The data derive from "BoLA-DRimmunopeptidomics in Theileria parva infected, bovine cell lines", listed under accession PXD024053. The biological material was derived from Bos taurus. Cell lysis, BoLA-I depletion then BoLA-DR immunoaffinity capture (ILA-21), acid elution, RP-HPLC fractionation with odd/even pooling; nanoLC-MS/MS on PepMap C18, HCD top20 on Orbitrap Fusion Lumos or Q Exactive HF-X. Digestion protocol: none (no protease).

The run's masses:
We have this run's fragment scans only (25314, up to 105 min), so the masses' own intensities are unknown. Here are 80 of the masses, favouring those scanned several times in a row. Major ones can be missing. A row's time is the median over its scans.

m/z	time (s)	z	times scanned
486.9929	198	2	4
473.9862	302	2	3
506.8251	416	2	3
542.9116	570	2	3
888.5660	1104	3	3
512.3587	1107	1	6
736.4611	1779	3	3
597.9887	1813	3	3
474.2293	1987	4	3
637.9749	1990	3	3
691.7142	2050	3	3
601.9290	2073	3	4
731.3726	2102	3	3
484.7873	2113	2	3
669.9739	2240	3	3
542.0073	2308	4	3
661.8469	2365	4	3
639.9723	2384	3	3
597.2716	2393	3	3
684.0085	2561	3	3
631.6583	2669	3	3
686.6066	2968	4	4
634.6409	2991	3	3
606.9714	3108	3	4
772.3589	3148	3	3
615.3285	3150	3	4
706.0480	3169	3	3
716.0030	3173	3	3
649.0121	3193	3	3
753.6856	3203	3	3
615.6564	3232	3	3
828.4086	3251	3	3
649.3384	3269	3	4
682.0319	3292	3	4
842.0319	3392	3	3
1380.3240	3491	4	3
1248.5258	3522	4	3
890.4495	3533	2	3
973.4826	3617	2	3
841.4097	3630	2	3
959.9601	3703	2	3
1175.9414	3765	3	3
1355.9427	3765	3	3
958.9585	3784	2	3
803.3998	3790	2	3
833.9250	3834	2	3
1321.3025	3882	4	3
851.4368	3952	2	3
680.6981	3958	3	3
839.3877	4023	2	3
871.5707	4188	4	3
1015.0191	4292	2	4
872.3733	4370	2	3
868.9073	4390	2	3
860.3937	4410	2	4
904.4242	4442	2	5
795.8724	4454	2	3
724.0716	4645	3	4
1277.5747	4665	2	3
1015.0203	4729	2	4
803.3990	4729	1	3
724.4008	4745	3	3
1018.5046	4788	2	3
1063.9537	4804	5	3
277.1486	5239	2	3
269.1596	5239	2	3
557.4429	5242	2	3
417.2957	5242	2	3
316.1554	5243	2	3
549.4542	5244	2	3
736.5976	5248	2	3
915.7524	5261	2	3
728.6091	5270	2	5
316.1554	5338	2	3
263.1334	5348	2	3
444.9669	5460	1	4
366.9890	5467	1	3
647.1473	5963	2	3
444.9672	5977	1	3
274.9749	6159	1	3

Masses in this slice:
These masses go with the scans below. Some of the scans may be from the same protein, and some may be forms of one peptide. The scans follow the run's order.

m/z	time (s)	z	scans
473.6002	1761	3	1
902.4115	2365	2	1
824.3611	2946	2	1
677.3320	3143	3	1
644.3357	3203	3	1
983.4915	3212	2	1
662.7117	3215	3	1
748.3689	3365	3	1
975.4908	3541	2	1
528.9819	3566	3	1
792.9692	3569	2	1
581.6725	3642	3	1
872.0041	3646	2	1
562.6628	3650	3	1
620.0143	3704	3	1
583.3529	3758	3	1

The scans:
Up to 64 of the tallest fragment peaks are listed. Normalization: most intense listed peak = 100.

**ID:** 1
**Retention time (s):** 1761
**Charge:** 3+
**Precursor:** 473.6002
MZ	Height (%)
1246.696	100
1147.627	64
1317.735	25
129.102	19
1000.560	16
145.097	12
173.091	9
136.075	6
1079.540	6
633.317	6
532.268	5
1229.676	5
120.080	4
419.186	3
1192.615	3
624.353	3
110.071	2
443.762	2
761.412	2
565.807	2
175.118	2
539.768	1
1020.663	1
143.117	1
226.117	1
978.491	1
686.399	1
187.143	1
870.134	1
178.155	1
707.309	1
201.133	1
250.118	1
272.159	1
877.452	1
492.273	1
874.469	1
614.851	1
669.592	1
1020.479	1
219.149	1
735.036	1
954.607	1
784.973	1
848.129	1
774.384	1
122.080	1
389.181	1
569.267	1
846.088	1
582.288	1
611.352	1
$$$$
Rank 1: TAVFNAARDGKLR
Probability correct: 0.95
Assignments:
Imm-F 120.080
a2 145.097
b2 173.091
y1 175.118
b3 272.159
y8++ 443.762
y9-NH3++ 492.273
y10-NH3++ 565.807
y11-H2O++ 614.851
y9 1000.560
y10 1147.627
y11-NH3 1229.676
y11 1246.696
y12 1317.735

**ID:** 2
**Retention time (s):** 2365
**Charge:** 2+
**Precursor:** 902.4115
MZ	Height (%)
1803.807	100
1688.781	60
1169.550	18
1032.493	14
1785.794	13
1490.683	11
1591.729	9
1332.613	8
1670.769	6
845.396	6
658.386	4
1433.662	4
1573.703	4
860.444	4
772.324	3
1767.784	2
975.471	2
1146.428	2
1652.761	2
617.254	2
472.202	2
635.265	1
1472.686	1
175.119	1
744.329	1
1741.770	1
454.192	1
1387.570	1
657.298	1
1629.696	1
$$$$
Rank 1: DPTGTYHGDSDLQLER
Probability correct: 0.99
Assignments:
y1 175.119
b5-H2O 454.192
b5 472.202
b6-H2O 617.254
b6 635.265
int. PTGTYH 657.298
y5 658.386
a7 744.329
b7 772.324
y7 860.444
y8 975.471
y9 1032.493
b11 1146.428
y10 1169.550
y11 1332.613
b13 1387.570
y12 1433.662
y13 1490.683
y14 1591.729
b15 1629.696
y15-H2O 1670.769
y15 1688.781
prec 1803.807

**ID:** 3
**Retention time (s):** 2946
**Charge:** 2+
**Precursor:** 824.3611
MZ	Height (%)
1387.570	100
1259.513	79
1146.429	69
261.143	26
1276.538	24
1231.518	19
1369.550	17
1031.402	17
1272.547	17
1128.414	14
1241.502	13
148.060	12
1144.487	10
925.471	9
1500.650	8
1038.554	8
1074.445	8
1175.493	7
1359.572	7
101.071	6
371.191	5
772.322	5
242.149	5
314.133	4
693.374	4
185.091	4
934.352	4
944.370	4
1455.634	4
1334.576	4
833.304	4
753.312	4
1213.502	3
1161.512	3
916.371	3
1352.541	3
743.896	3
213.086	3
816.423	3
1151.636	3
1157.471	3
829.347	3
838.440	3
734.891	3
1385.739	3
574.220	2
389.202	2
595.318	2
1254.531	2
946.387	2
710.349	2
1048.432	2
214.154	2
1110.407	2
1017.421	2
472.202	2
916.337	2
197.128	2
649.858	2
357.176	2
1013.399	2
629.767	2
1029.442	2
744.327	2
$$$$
Compared with scan 2, this peptide measures about 156.10 Da lighter. Shared peaks include scan 2's b5, b7, b11 and b13. Moved by the same mass: that scan's y13 to 1334.576 (y12 here).
Rank 1: DPTGTYHGDSDLQLE
Probability correct: 0.99
Assignments:
Imm-Q 101.071
y1 148.060
a2 185.091
b2 213.086
int. LQ-CO 214.154
int. LQ 242.149
y2 261.143
b3 314.133
int. DLQ 357.176
y3-H2O 371.191
y3 389.202
b5 472.202
a7 744.327
b7 772.322
b8 829.347
a9 916.371
b9 944.370
b10-H2O 1013.399
b10 1031.402
b11-H2O 1128.414
b11 1146.429
a12 1231.518
b12-H2O 1241.502
b12 1259.513
y12 1334.576
a13 1359.572
b13-H2O 1369.550
b13 1387.570
b14 1500.650

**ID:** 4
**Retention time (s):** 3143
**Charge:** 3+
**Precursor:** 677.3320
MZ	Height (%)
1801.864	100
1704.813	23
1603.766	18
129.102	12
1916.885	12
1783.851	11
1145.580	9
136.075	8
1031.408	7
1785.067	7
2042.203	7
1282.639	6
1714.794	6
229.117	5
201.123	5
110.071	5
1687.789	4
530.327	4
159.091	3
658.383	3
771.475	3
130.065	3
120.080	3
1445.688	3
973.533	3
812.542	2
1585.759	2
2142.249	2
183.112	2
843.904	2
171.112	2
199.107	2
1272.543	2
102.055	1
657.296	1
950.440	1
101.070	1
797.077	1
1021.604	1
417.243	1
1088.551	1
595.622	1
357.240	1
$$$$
Rank 1: IDPTGTYHGDSDLQLERI
Probability correct: 0.99
Assignments:
Imm-Q 101.070
Imm-E 102.055
Imm-H 110.071
Imm-Y 136.075
int. PT-CO 171.112
int. PT 199.107
a2 201.123
b2 229.117
y3 417.243
y4 530.327
int. PTGTYH 657.296
y5 658.383
y6 771.475
y15-H2O++ 843.904
y17-NH3++ 950.440
y8 973.533
y9 1088.551
y10 1145.580
y11 1282.639
y12 1445.688
y14-H2O 1585.759
y14 1603.766
y15-NH3 1687.789
y15 1704.813
y16-H2O 1783.851
y16 1801.864
y17 1916.885

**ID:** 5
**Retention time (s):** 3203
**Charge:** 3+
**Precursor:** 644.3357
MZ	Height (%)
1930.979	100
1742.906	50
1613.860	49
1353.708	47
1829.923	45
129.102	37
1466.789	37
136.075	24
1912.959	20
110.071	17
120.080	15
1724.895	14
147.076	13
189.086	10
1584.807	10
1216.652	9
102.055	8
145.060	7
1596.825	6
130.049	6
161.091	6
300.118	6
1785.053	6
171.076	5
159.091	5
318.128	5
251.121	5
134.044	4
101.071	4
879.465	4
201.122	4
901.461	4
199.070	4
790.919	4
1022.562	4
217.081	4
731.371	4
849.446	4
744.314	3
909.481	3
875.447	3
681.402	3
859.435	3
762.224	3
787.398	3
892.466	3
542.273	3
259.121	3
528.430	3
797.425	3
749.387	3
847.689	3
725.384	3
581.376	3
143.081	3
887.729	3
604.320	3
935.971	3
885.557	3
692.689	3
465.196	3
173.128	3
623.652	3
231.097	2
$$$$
Rank 1: TSEFIHDIDRELKTVQ
Probability correct: 0.99
Assignments:
Imm-Q 101.071
Imm-E 102.055
Imm-H 110.071
Imm-F 120.080
y1-NH3 130.049
y1 147.076
a2 161.091
b2-H2O 171.076
int. TV-CO 173.128
b2 189.086
int. SE-H2O 199.070
int. TV 201.122
int. SE 217.081
b3-H2O 300.118
b3 318.128
b4 465.196
y12-NH3++ 725.384
y10 1216.652
y11 1353.708
y12 1466.789
b13 1584.807
y13-NH3 1596.825
y13 1613.860
y14-H2O 1724.895
y14 1742.906
y15 1829.923
prec 1930.979

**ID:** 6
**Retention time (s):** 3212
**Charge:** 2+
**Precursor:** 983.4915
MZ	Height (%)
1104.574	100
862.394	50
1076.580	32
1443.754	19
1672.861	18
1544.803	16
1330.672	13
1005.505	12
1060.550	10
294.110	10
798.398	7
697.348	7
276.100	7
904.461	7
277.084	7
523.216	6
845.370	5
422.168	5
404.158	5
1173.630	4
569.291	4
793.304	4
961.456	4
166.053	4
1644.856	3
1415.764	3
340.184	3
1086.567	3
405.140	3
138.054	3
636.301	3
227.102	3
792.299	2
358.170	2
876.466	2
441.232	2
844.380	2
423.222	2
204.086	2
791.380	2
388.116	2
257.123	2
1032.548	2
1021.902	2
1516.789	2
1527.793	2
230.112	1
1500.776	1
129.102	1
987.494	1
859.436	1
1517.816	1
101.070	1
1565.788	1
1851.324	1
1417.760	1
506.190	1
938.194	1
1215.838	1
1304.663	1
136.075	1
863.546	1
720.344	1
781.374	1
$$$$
Rank 1: GSQQYRALTVPELTQQM(+15.99)
Probability correct: 0.99
Assignments:
Imm-Q 101.070
Imm-Y 136.075
y1 166.053
int. PE 227.102
y2-CH4SO 230.112
int. QQ 257.123
y2-H2O 276.100
y2-NH3 277.084
y2 294.110
int. PEL 340.184
y3-CH4SO 358.170
y3-H2O 404.158
y3-NH3 405.140
y3 422.168
int. PELT 441.232
y4-NH3 506.190
y4 523.216
int. PELTQ 569.291
y5 636.301
int. PELTQQ 697.348
b6 720.344
b7 791.380
y7-CH4SO 798.398
y7-H2O 844.380
y7-NH3 845.370
y7 862.394
a8 876.466
b8 904.461
y8 961.456
b9-H2O 987.494
b9 1005.505
a10 1076.580
b10-H2O 1086.567
b10 1104.574
b12 1330.672
a13 1415.764
b13 1443.754
b14 1544.803
y13 1565.788
a15 1644.856
b15 1672.861

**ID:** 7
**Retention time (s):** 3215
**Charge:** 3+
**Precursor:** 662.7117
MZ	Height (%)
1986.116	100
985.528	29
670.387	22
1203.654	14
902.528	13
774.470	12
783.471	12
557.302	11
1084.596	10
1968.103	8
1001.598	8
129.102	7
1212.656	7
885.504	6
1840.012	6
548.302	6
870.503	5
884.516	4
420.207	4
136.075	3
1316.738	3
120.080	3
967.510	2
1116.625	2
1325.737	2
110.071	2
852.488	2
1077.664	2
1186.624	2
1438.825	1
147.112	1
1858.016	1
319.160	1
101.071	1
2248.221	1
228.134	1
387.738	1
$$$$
Rank 1: RGTIEILSDVQLIKTGDK
Probability correct: 0.99
Assignments:
Imm-Q 101.071
y1-H2O 129.102
y1 147.112
int. VQ 228.134
y3 319.160
y7++ 387.738
y4 420.207
y5 548.302
b5 557.302
b6 670.387
y7 774.470
b7 783.471
b8-H2O 852.488
b8 870.503
y8-H2O 884.516
y8-NH3 885.504
y8 902.528
b9-H2O 967.510
b9 985.528
y9 1001.598
b10 1084.596
y10 1116.625
y11-NH3 1186.624
y11 1203.654
b11 1212.656
y12 1316.738
b12 1325.737
b13 1438.825
b17 1840.012
prec 1986.116

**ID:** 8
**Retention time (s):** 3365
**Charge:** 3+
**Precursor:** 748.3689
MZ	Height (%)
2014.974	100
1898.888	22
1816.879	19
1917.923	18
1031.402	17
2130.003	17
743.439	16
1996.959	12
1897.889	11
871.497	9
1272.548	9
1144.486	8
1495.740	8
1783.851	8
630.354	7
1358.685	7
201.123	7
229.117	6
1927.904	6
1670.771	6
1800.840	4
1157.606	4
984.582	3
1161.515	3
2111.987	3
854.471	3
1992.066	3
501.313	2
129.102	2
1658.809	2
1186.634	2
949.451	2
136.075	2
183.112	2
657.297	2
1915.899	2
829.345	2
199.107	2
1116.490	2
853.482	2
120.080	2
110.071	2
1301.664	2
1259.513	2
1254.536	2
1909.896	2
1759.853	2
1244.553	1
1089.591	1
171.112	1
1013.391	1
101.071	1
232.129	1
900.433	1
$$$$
Relative to scan 4, the neutral mass is about 213.11 Da heavier. The peaks in common include that scan's b2. Moved by the same mass: that scan's y3 to 630.354 (y5 here), y4 to 743.439 (y6 here), y5 to 871.497 (y7 here), y6 to 984.582 (y8 here), y8 to 1186.634 (y10 here).
Rank 1: IDPTGTYHGDSDLQLERINV
Probability correct: 0.99
Assignments:
Imm-Q 101.071
Imm-H 110.071
Imm-Y 136.075
int. PT-CO 171.112
int. PT 199.107
a2 201.123
b2 229.117
y2 232.129
y4 501.313
y5 630.354
int. PTGTYH 657.297
y6 743.439
y7-H2O 853.482
y7-NH3 854.471
y7 871.497
y16-NH3++ 900.433
y8 984.582
a11 1116.490
b11 1144.486
y10 1186.634
b12 1259.513
y11 1301.664
y12 1358.685
y13 1495.740
y14 1658.809
y15 1759.853
y16 1816.879
b17 1898.888
y17 1917.923
y18-H2O 1996.959
y18 2014.974
y19-H2O 2111.987
y19 2130.003

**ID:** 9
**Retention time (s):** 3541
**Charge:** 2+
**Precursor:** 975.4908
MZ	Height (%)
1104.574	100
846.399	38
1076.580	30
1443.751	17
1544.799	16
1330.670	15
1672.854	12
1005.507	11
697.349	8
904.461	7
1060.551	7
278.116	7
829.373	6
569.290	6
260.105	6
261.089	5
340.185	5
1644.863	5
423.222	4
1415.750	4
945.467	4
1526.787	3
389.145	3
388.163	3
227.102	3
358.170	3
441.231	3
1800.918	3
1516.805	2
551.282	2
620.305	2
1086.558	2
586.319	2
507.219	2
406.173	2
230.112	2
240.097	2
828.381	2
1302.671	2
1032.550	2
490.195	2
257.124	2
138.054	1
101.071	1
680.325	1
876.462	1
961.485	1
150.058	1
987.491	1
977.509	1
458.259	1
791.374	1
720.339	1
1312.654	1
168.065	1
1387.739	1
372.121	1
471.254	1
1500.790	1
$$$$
Compared with scan 6, this peptide measures about 16.00 Da lighter. The peaks in common include scan 6's b7, b8, b9, b10, b12, b13, b14 and b15. Shifted by that mass: that scan's y2 to 278.116, y3 to 406.173, y4 to 507.219, y5 to 620.305, y7 to 846.399.
Rank 1: GSQQYRALTVPELTQQM
Probability correct: 0.99
Assignments:
Imm-Q 101.071
y1 150.058
int. PE 227.102
int. TQ 230.112
int. QQ 257.124
y2-H2O 260.105
y2-NH3 261.089
y2 278.116
int. PEL 340.185
int. TQQ 358.170
y3-H2O 388.163
y3-NH3 389.145
y3 406.173
int. PELT 441.231
int. LTQQ 471.254
y4-NH3 490.195
y4 507.219
int. PELTQ 569.290
y5 620.305
int. PELTQQ 697.349
b6 720.339
b7 791.374
y7-H2O 828.381
y7-NH3 829.373
y7 846.399
a8 876.462
b8 904.461
y8 945.467
a9 977.509
b9-H2O 987.491
b9 1005.507
a10 1076.580
b10-H2O 1086.558
b10 1104.574
a12 1302.671
b12-H2O 1312.654
b12 1330.670
a13 1415.750
b13 1443.751
a14 1516.805
b14-H2O 1526.787
b14 1544.799
a15 1644.863
b15 1672.854
b16 1800.918

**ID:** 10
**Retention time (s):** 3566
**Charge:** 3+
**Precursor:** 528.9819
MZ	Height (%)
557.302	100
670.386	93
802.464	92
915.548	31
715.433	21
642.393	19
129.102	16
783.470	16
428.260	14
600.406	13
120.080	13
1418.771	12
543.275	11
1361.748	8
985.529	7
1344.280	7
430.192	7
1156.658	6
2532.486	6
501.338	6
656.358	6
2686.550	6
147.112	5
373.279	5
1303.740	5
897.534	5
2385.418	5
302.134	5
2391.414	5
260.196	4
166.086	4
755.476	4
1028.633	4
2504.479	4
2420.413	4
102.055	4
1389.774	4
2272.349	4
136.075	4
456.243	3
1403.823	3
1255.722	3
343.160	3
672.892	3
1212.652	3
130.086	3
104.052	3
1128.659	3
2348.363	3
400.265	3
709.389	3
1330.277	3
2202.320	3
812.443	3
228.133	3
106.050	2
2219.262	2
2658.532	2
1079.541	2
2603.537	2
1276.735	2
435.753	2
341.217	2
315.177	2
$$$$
Against scan 7, the neutral mass is about 401.19 Da lighter. The peaks in common include that scan's b5, b6, b7, b9, b11 and y1. Moved by the same mass: scan 7's y7 to 373.279 (y3 here), y8 to 501.338 (y4 here), y9 to 600.406 (y5 here), y10 to 715.433 (y6 here), y11 to 802.464 (y7 here).
Rank 1: RGTIEILSDVQLIK
Probability correct: 0.99
Assignments:
Imm-E 102.055
y1-H2O 129.102
y1-NH3 130.086
y1 147.112
int. VQ 228.133
y2 260.196
int. SDV 302.134
b3 315.177
int. VQL 341.217
int. DVQ 343.160
y3 373.279
a4 400.265
b4 428.260
int. SDVQ 430.192
b8++ 435.753
int. DVQL 456.243
y4 501.338
b5 557.302
y5 600.406
a6 642.393
b6 670.386
y6 715.433
a7 755.476
b7 783.470
y7 802.464
y8-H2O 897.534
y8 915.548
b9 985.529
y9 1028.633
b11 1212.652

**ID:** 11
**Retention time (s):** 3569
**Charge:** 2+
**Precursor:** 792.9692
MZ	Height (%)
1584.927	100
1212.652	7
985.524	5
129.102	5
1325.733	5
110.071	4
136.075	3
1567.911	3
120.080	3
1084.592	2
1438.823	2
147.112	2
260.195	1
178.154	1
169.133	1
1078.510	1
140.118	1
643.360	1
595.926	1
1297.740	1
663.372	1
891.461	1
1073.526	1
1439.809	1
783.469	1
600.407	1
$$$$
The same neutral mass as scan 10, in a different charge state and at about the same time. Recurring here: scan 10's b7, b9, b11, y1, y2 and y5.
Rank 1: RGTIEILSDVQLIK
Probability correct: 0.90
Assignments:
y1-H2O 129.102
y1 147.112
y2 260.195
y5 600.407
b12++ 663.372
b7 783.469
b9 985.524
b10 1084.592
b11 1212.652
a12 1297.740
b12 1325.733
b13 1438.823
prec 1584.927

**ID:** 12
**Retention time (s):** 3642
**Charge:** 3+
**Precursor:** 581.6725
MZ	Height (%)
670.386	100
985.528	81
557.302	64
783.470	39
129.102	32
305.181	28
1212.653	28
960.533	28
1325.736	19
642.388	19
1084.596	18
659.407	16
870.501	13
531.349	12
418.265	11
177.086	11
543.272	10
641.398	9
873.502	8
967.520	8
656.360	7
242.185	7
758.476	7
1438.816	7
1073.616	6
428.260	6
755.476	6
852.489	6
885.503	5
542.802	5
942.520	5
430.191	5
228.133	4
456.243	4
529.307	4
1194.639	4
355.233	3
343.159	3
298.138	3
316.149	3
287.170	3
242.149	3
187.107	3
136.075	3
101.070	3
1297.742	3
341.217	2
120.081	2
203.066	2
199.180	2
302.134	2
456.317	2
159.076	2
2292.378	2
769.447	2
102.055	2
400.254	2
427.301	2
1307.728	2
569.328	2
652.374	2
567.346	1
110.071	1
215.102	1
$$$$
Against scan 10, this peptide measures about 158.07 Da heavier. The peaks in common include that scan's b4, b5, b6, b7, b9 and b11. Shifted by that mass: scan 10's y1 to 305.181 (y3 here), y2 to 418.265 (y4 here), y3 to 531.349 (y5 here), y4 to 659.407 (y6 here), y5 to 758.476 (y7 here).
Rank 1: RGTIEILSDVQLIKTG
Probability correct: 0.99
Assignments:
Imm-Q 101.070
Imm-E 102.055
y2-H2O 159.076
y2 177.086
int. DV-CO 187.107
int. SD 203.066
int. DV 215.102
int. VQ 228.133
int. QL 242.149
int. IK 242.185
y3-H2O 287.170
int. LSD-H2O 298.138
int. SDV 302.134
y3 305.181
int. LSD 316.149
int. VQL 341.217
int. DVQ 343.159
int. QLI 355.233
y4-H2O 400.254
y4 418.265
b4 428.260
int. SDVQ 430.191
int. DVQL 456.243
int. LIKT 456.317
a5 529.307
y5 531.349
b10++ 542.802
b5 557.302
y6-H2O 641.398
a6 642.388
b6-H2O 652.374
y6 659.407
b6 670.386
a7 755.476
y7 758.476
b7 783.470
b8-H2O 852.489
b8 870.501
y8 873.502
y9-H2O 942.520
y9 960.533
b9-H2O 967.520
b9 985.528
y10 1073.616
b10 1084.596
b11-H2O 1194.639
b11 1212.653
y12-H2O 1297.742
b12-H2O 1307.728
b12 1325.736
b13 1438.816

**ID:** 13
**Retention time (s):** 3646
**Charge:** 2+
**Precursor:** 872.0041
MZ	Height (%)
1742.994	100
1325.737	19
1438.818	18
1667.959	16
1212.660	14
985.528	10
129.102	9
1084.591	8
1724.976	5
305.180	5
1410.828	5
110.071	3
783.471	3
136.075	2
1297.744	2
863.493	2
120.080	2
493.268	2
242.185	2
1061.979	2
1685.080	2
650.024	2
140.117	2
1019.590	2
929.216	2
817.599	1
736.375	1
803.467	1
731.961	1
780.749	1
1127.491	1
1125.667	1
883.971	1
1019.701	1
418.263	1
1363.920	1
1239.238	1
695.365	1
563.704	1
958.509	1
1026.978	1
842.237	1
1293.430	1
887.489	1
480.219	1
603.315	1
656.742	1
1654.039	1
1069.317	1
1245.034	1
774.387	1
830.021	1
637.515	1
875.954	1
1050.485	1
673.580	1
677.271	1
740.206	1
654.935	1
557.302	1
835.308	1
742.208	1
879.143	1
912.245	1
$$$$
Same neutral mass as scan 12, in a different charge state and at about the same time. The peaks in common include scan 12's b7, b9, b10, b11, b12, b13, y3 and y4.
Rank 1: RGTIEILSDVQLIKTG
Probability correct: 0.99
Assignments:
y3 305.180
y4 418.263
b9++ 493.268
b5 557.302
b7 783.471
prec-NH3++ 863.493
b9 985.528
b10 1084.591
b11 1212.660
y12-H2O 1297.744
b12 1325.737
y13-H2O 1410.828
b13 1438.818
b15 1667.959
prec 1742.994

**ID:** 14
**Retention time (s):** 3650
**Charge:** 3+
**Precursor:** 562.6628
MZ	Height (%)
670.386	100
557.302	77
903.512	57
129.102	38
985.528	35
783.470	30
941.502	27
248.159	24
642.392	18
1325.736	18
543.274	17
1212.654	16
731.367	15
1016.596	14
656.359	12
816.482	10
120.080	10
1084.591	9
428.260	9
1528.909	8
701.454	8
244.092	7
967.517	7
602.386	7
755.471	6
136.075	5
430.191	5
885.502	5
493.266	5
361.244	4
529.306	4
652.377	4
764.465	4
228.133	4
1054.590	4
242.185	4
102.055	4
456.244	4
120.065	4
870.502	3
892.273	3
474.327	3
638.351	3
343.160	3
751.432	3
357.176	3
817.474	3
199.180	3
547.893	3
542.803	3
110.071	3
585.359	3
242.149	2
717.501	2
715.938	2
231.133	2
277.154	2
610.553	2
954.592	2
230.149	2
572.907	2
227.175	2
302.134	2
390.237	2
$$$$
Relative to scan 13, this peptide measures about 57.03 Da lighter. The peaks in common include scan 13's b5, b7, b9, b9++, b10, b11 and b12. Shifted by that mass: that scan's y3 to 248.159 (y2 here), y4 to 361.244 (y3 here).
Rank 1: RGTIEILSDVQLIKT
Probability correct: 0.99
Assignments:
y1-H2O 102.055
y1 120.065
int. IL-CO 199.180
int. IL 227.175
int. VQ 228.133
y2-H2O 230.149
y2-NH3 231.133
int. QL 242.149
int. IK 242.185
y2 248.159
int. SDV 302.134
int. DVQ 343.160
y3 361.244
b4 428.260
int. SDVQ 430.191
int. DVQL 456.244
y4 474.327
b9++ 493.266
a5 529.306
b10++ 542.803
b5 557.302
y5-NH3 585.359
y5 602.386
a6 642.392
b6-H2O 652.377
b6 670.386
y6 701.454
a7 755.471
b7 783.470
y7 816.482
b8 870.502
y8-H2O 885.502
y8 903.512
b9-H2O 967.517
b9 985.528
y9 1016.596
b10 1084.591
b11 1212.654
b12 1325.736
Probably mixed in: DQLIYIPLPDEKSR/3 at m/z 562.97, with b2 244.092, b3 357.176, y6 731.367, y8 941.502, y9 1054.590

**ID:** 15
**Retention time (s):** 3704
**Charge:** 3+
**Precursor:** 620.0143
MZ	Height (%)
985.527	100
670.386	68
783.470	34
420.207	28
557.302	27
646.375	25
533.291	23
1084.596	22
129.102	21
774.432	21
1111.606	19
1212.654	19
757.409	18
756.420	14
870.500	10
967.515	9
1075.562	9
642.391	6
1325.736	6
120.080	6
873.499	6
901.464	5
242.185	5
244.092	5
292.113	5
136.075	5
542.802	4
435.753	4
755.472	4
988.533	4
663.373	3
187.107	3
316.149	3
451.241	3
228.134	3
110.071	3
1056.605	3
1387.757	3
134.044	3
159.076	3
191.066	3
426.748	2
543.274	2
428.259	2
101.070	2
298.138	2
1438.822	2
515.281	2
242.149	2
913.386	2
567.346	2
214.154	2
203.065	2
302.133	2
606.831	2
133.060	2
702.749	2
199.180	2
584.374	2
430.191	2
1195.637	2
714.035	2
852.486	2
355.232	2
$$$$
Relative to scan 12, the neutral mass is about 115.03 Da heavier. Recurring here: scan 12's b7, b8, b9, b10, b10++, b11, b12 and b13. Moved by the same mass: that scan's y2 to 292.113 (y3 here), y3 to 420.207 (y4 here), y4 to 533.291 (y5 here), y5 to 646.375 (y6 here), y6 to 774.432 (y7 here).
Rank 1: RGTIEILSDVQLIKTGD
Probability correct: 0.99
Assignments:
Imm-Q 101.070
y1 134.044
int. GT 159.076
y2 191.066
int. SD 203.065
int. QL-CO 214.154
int. VQ 228.134
int. QL 242.149
int. IK 242.185
y3 292.113
int. LSD-H2O 298.138
int. SDV 302.133
int. LSD 316.149
int. QLI 355.232
y4 420.207
b8-H2O++ 426.748
b4 428.259
int. SDVQ 430.191
b8++ 435.753
y5-H2O 515.281
y5 533.291
b10++ 542.802
b5 557.302
b11++ 606.831
a6 642.391
y6 646.375
b12++ 663.373
b6 670.386
a7 755.472
y7-H2O 756.420
y7-NH3 757.409
y7 774.432
b7 783.470
b8-H2O 852.486
b8 870.500
y8 873.499
b9-H2O 967.515
b9 985.527
y9 988.533
a10 1056.605
y10 1075.562
b10 1084.596
b11-NH3 1195.637
b11 1212.654
b12 1325.736
b13 1438.822

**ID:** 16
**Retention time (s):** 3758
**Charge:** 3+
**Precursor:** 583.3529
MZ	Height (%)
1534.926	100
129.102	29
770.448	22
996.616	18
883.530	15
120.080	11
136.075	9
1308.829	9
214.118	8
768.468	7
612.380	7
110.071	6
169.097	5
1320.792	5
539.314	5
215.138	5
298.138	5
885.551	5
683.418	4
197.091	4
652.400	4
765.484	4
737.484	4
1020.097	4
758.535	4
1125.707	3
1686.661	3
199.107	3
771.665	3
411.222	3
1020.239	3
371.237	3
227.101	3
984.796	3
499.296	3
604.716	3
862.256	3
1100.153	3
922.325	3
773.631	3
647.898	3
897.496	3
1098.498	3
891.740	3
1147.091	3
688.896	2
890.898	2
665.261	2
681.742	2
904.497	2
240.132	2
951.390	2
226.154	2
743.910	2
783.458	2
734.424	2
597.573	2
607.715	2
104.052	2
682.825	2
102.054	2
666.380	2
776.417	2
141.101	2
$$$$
Rank 1: VNPEALKILSAIRQPV
Probability correct: 0.99
Assignments:
Imm-E 102.054
b2-NH3 197.091
int. PE-CO 199.107
b2 214.118
y2 215.138
int. PE 227.101
int. PEA 298.138
int. PEAL 411.222
y4 499.296
int. PEALK 539.314
y5 612.380
int. PEALKI 652.400
y6 683.418
b7-H2O 734.424
y7 770.448
y8 883.530
y9 996.616
y12 1308.829
y14 1534.926

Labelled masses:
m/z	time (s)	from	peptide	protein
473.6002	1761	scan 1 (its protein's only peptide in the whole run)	TAVFNAARDGKLR	FEM1C (rests on one peptide)
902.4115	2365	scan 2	DPTGTYHGDSDLQLER	TUBB4B (or a close relative)
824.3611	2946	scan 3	DPTGTYHGDSDLQLE	TUBB4B (or a close relative)
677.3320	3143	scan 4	IDPTGTYHGDSDLQLERI	TUBB4B (or a close relative)
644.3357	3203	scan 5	TSEFIHDIDRELKTVQ	SERPINF1
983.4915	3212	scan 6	GSQQYRALTVPELTQQM(+15.99)	TUBB4B (or a close relative)
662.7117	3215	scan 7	RGTIEILSDVQLIKTGDK	RPLP0
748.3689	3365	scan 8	IDPTGTYHGDSDLQLERINV	TUBB4B (or a close relative)
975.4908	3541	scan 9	GSQQYRALTVPELTQQM	TUBB4B (or a close relative)
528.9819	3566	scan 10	RGTIEILSDVQLIK	RPLP0
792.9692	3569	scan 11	RGTIEILSDVQLIK	RPLP0
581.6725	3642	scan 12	RGTIEILSDVQLIKTG	RPLP0
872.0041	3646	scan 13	RGTIEILSDVQLIKTG	RPLP0
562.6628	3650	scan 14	RGTIEILSDVQLIKT	RPLP0
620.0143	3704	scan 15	RGTIEILSDVQLIKTGD	RPLP0
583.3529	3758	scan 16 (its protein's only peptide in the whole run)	VNPEALKILSAIRQPV	Kynurenine aminotransferase 3 (A0AAF6YGX9) (rests on one peptide)

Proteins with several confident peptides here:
- Scans 2, 3, 4, 6, 8 and 9: 5 peptides of Tubulin beta-4B chain (TUBB4B, Q3MHM5). These scans cover residues 30-49 and 277-293 of its 445 residues. Each could also come from a close relative.
- Scans 7, 10, 11, 12, 13, 14 and 15: 5 peptides of Large ribosomal subunit protein uL10 (RPLP0, Q95140). These scans cover residues 149-166 of its 318 residues.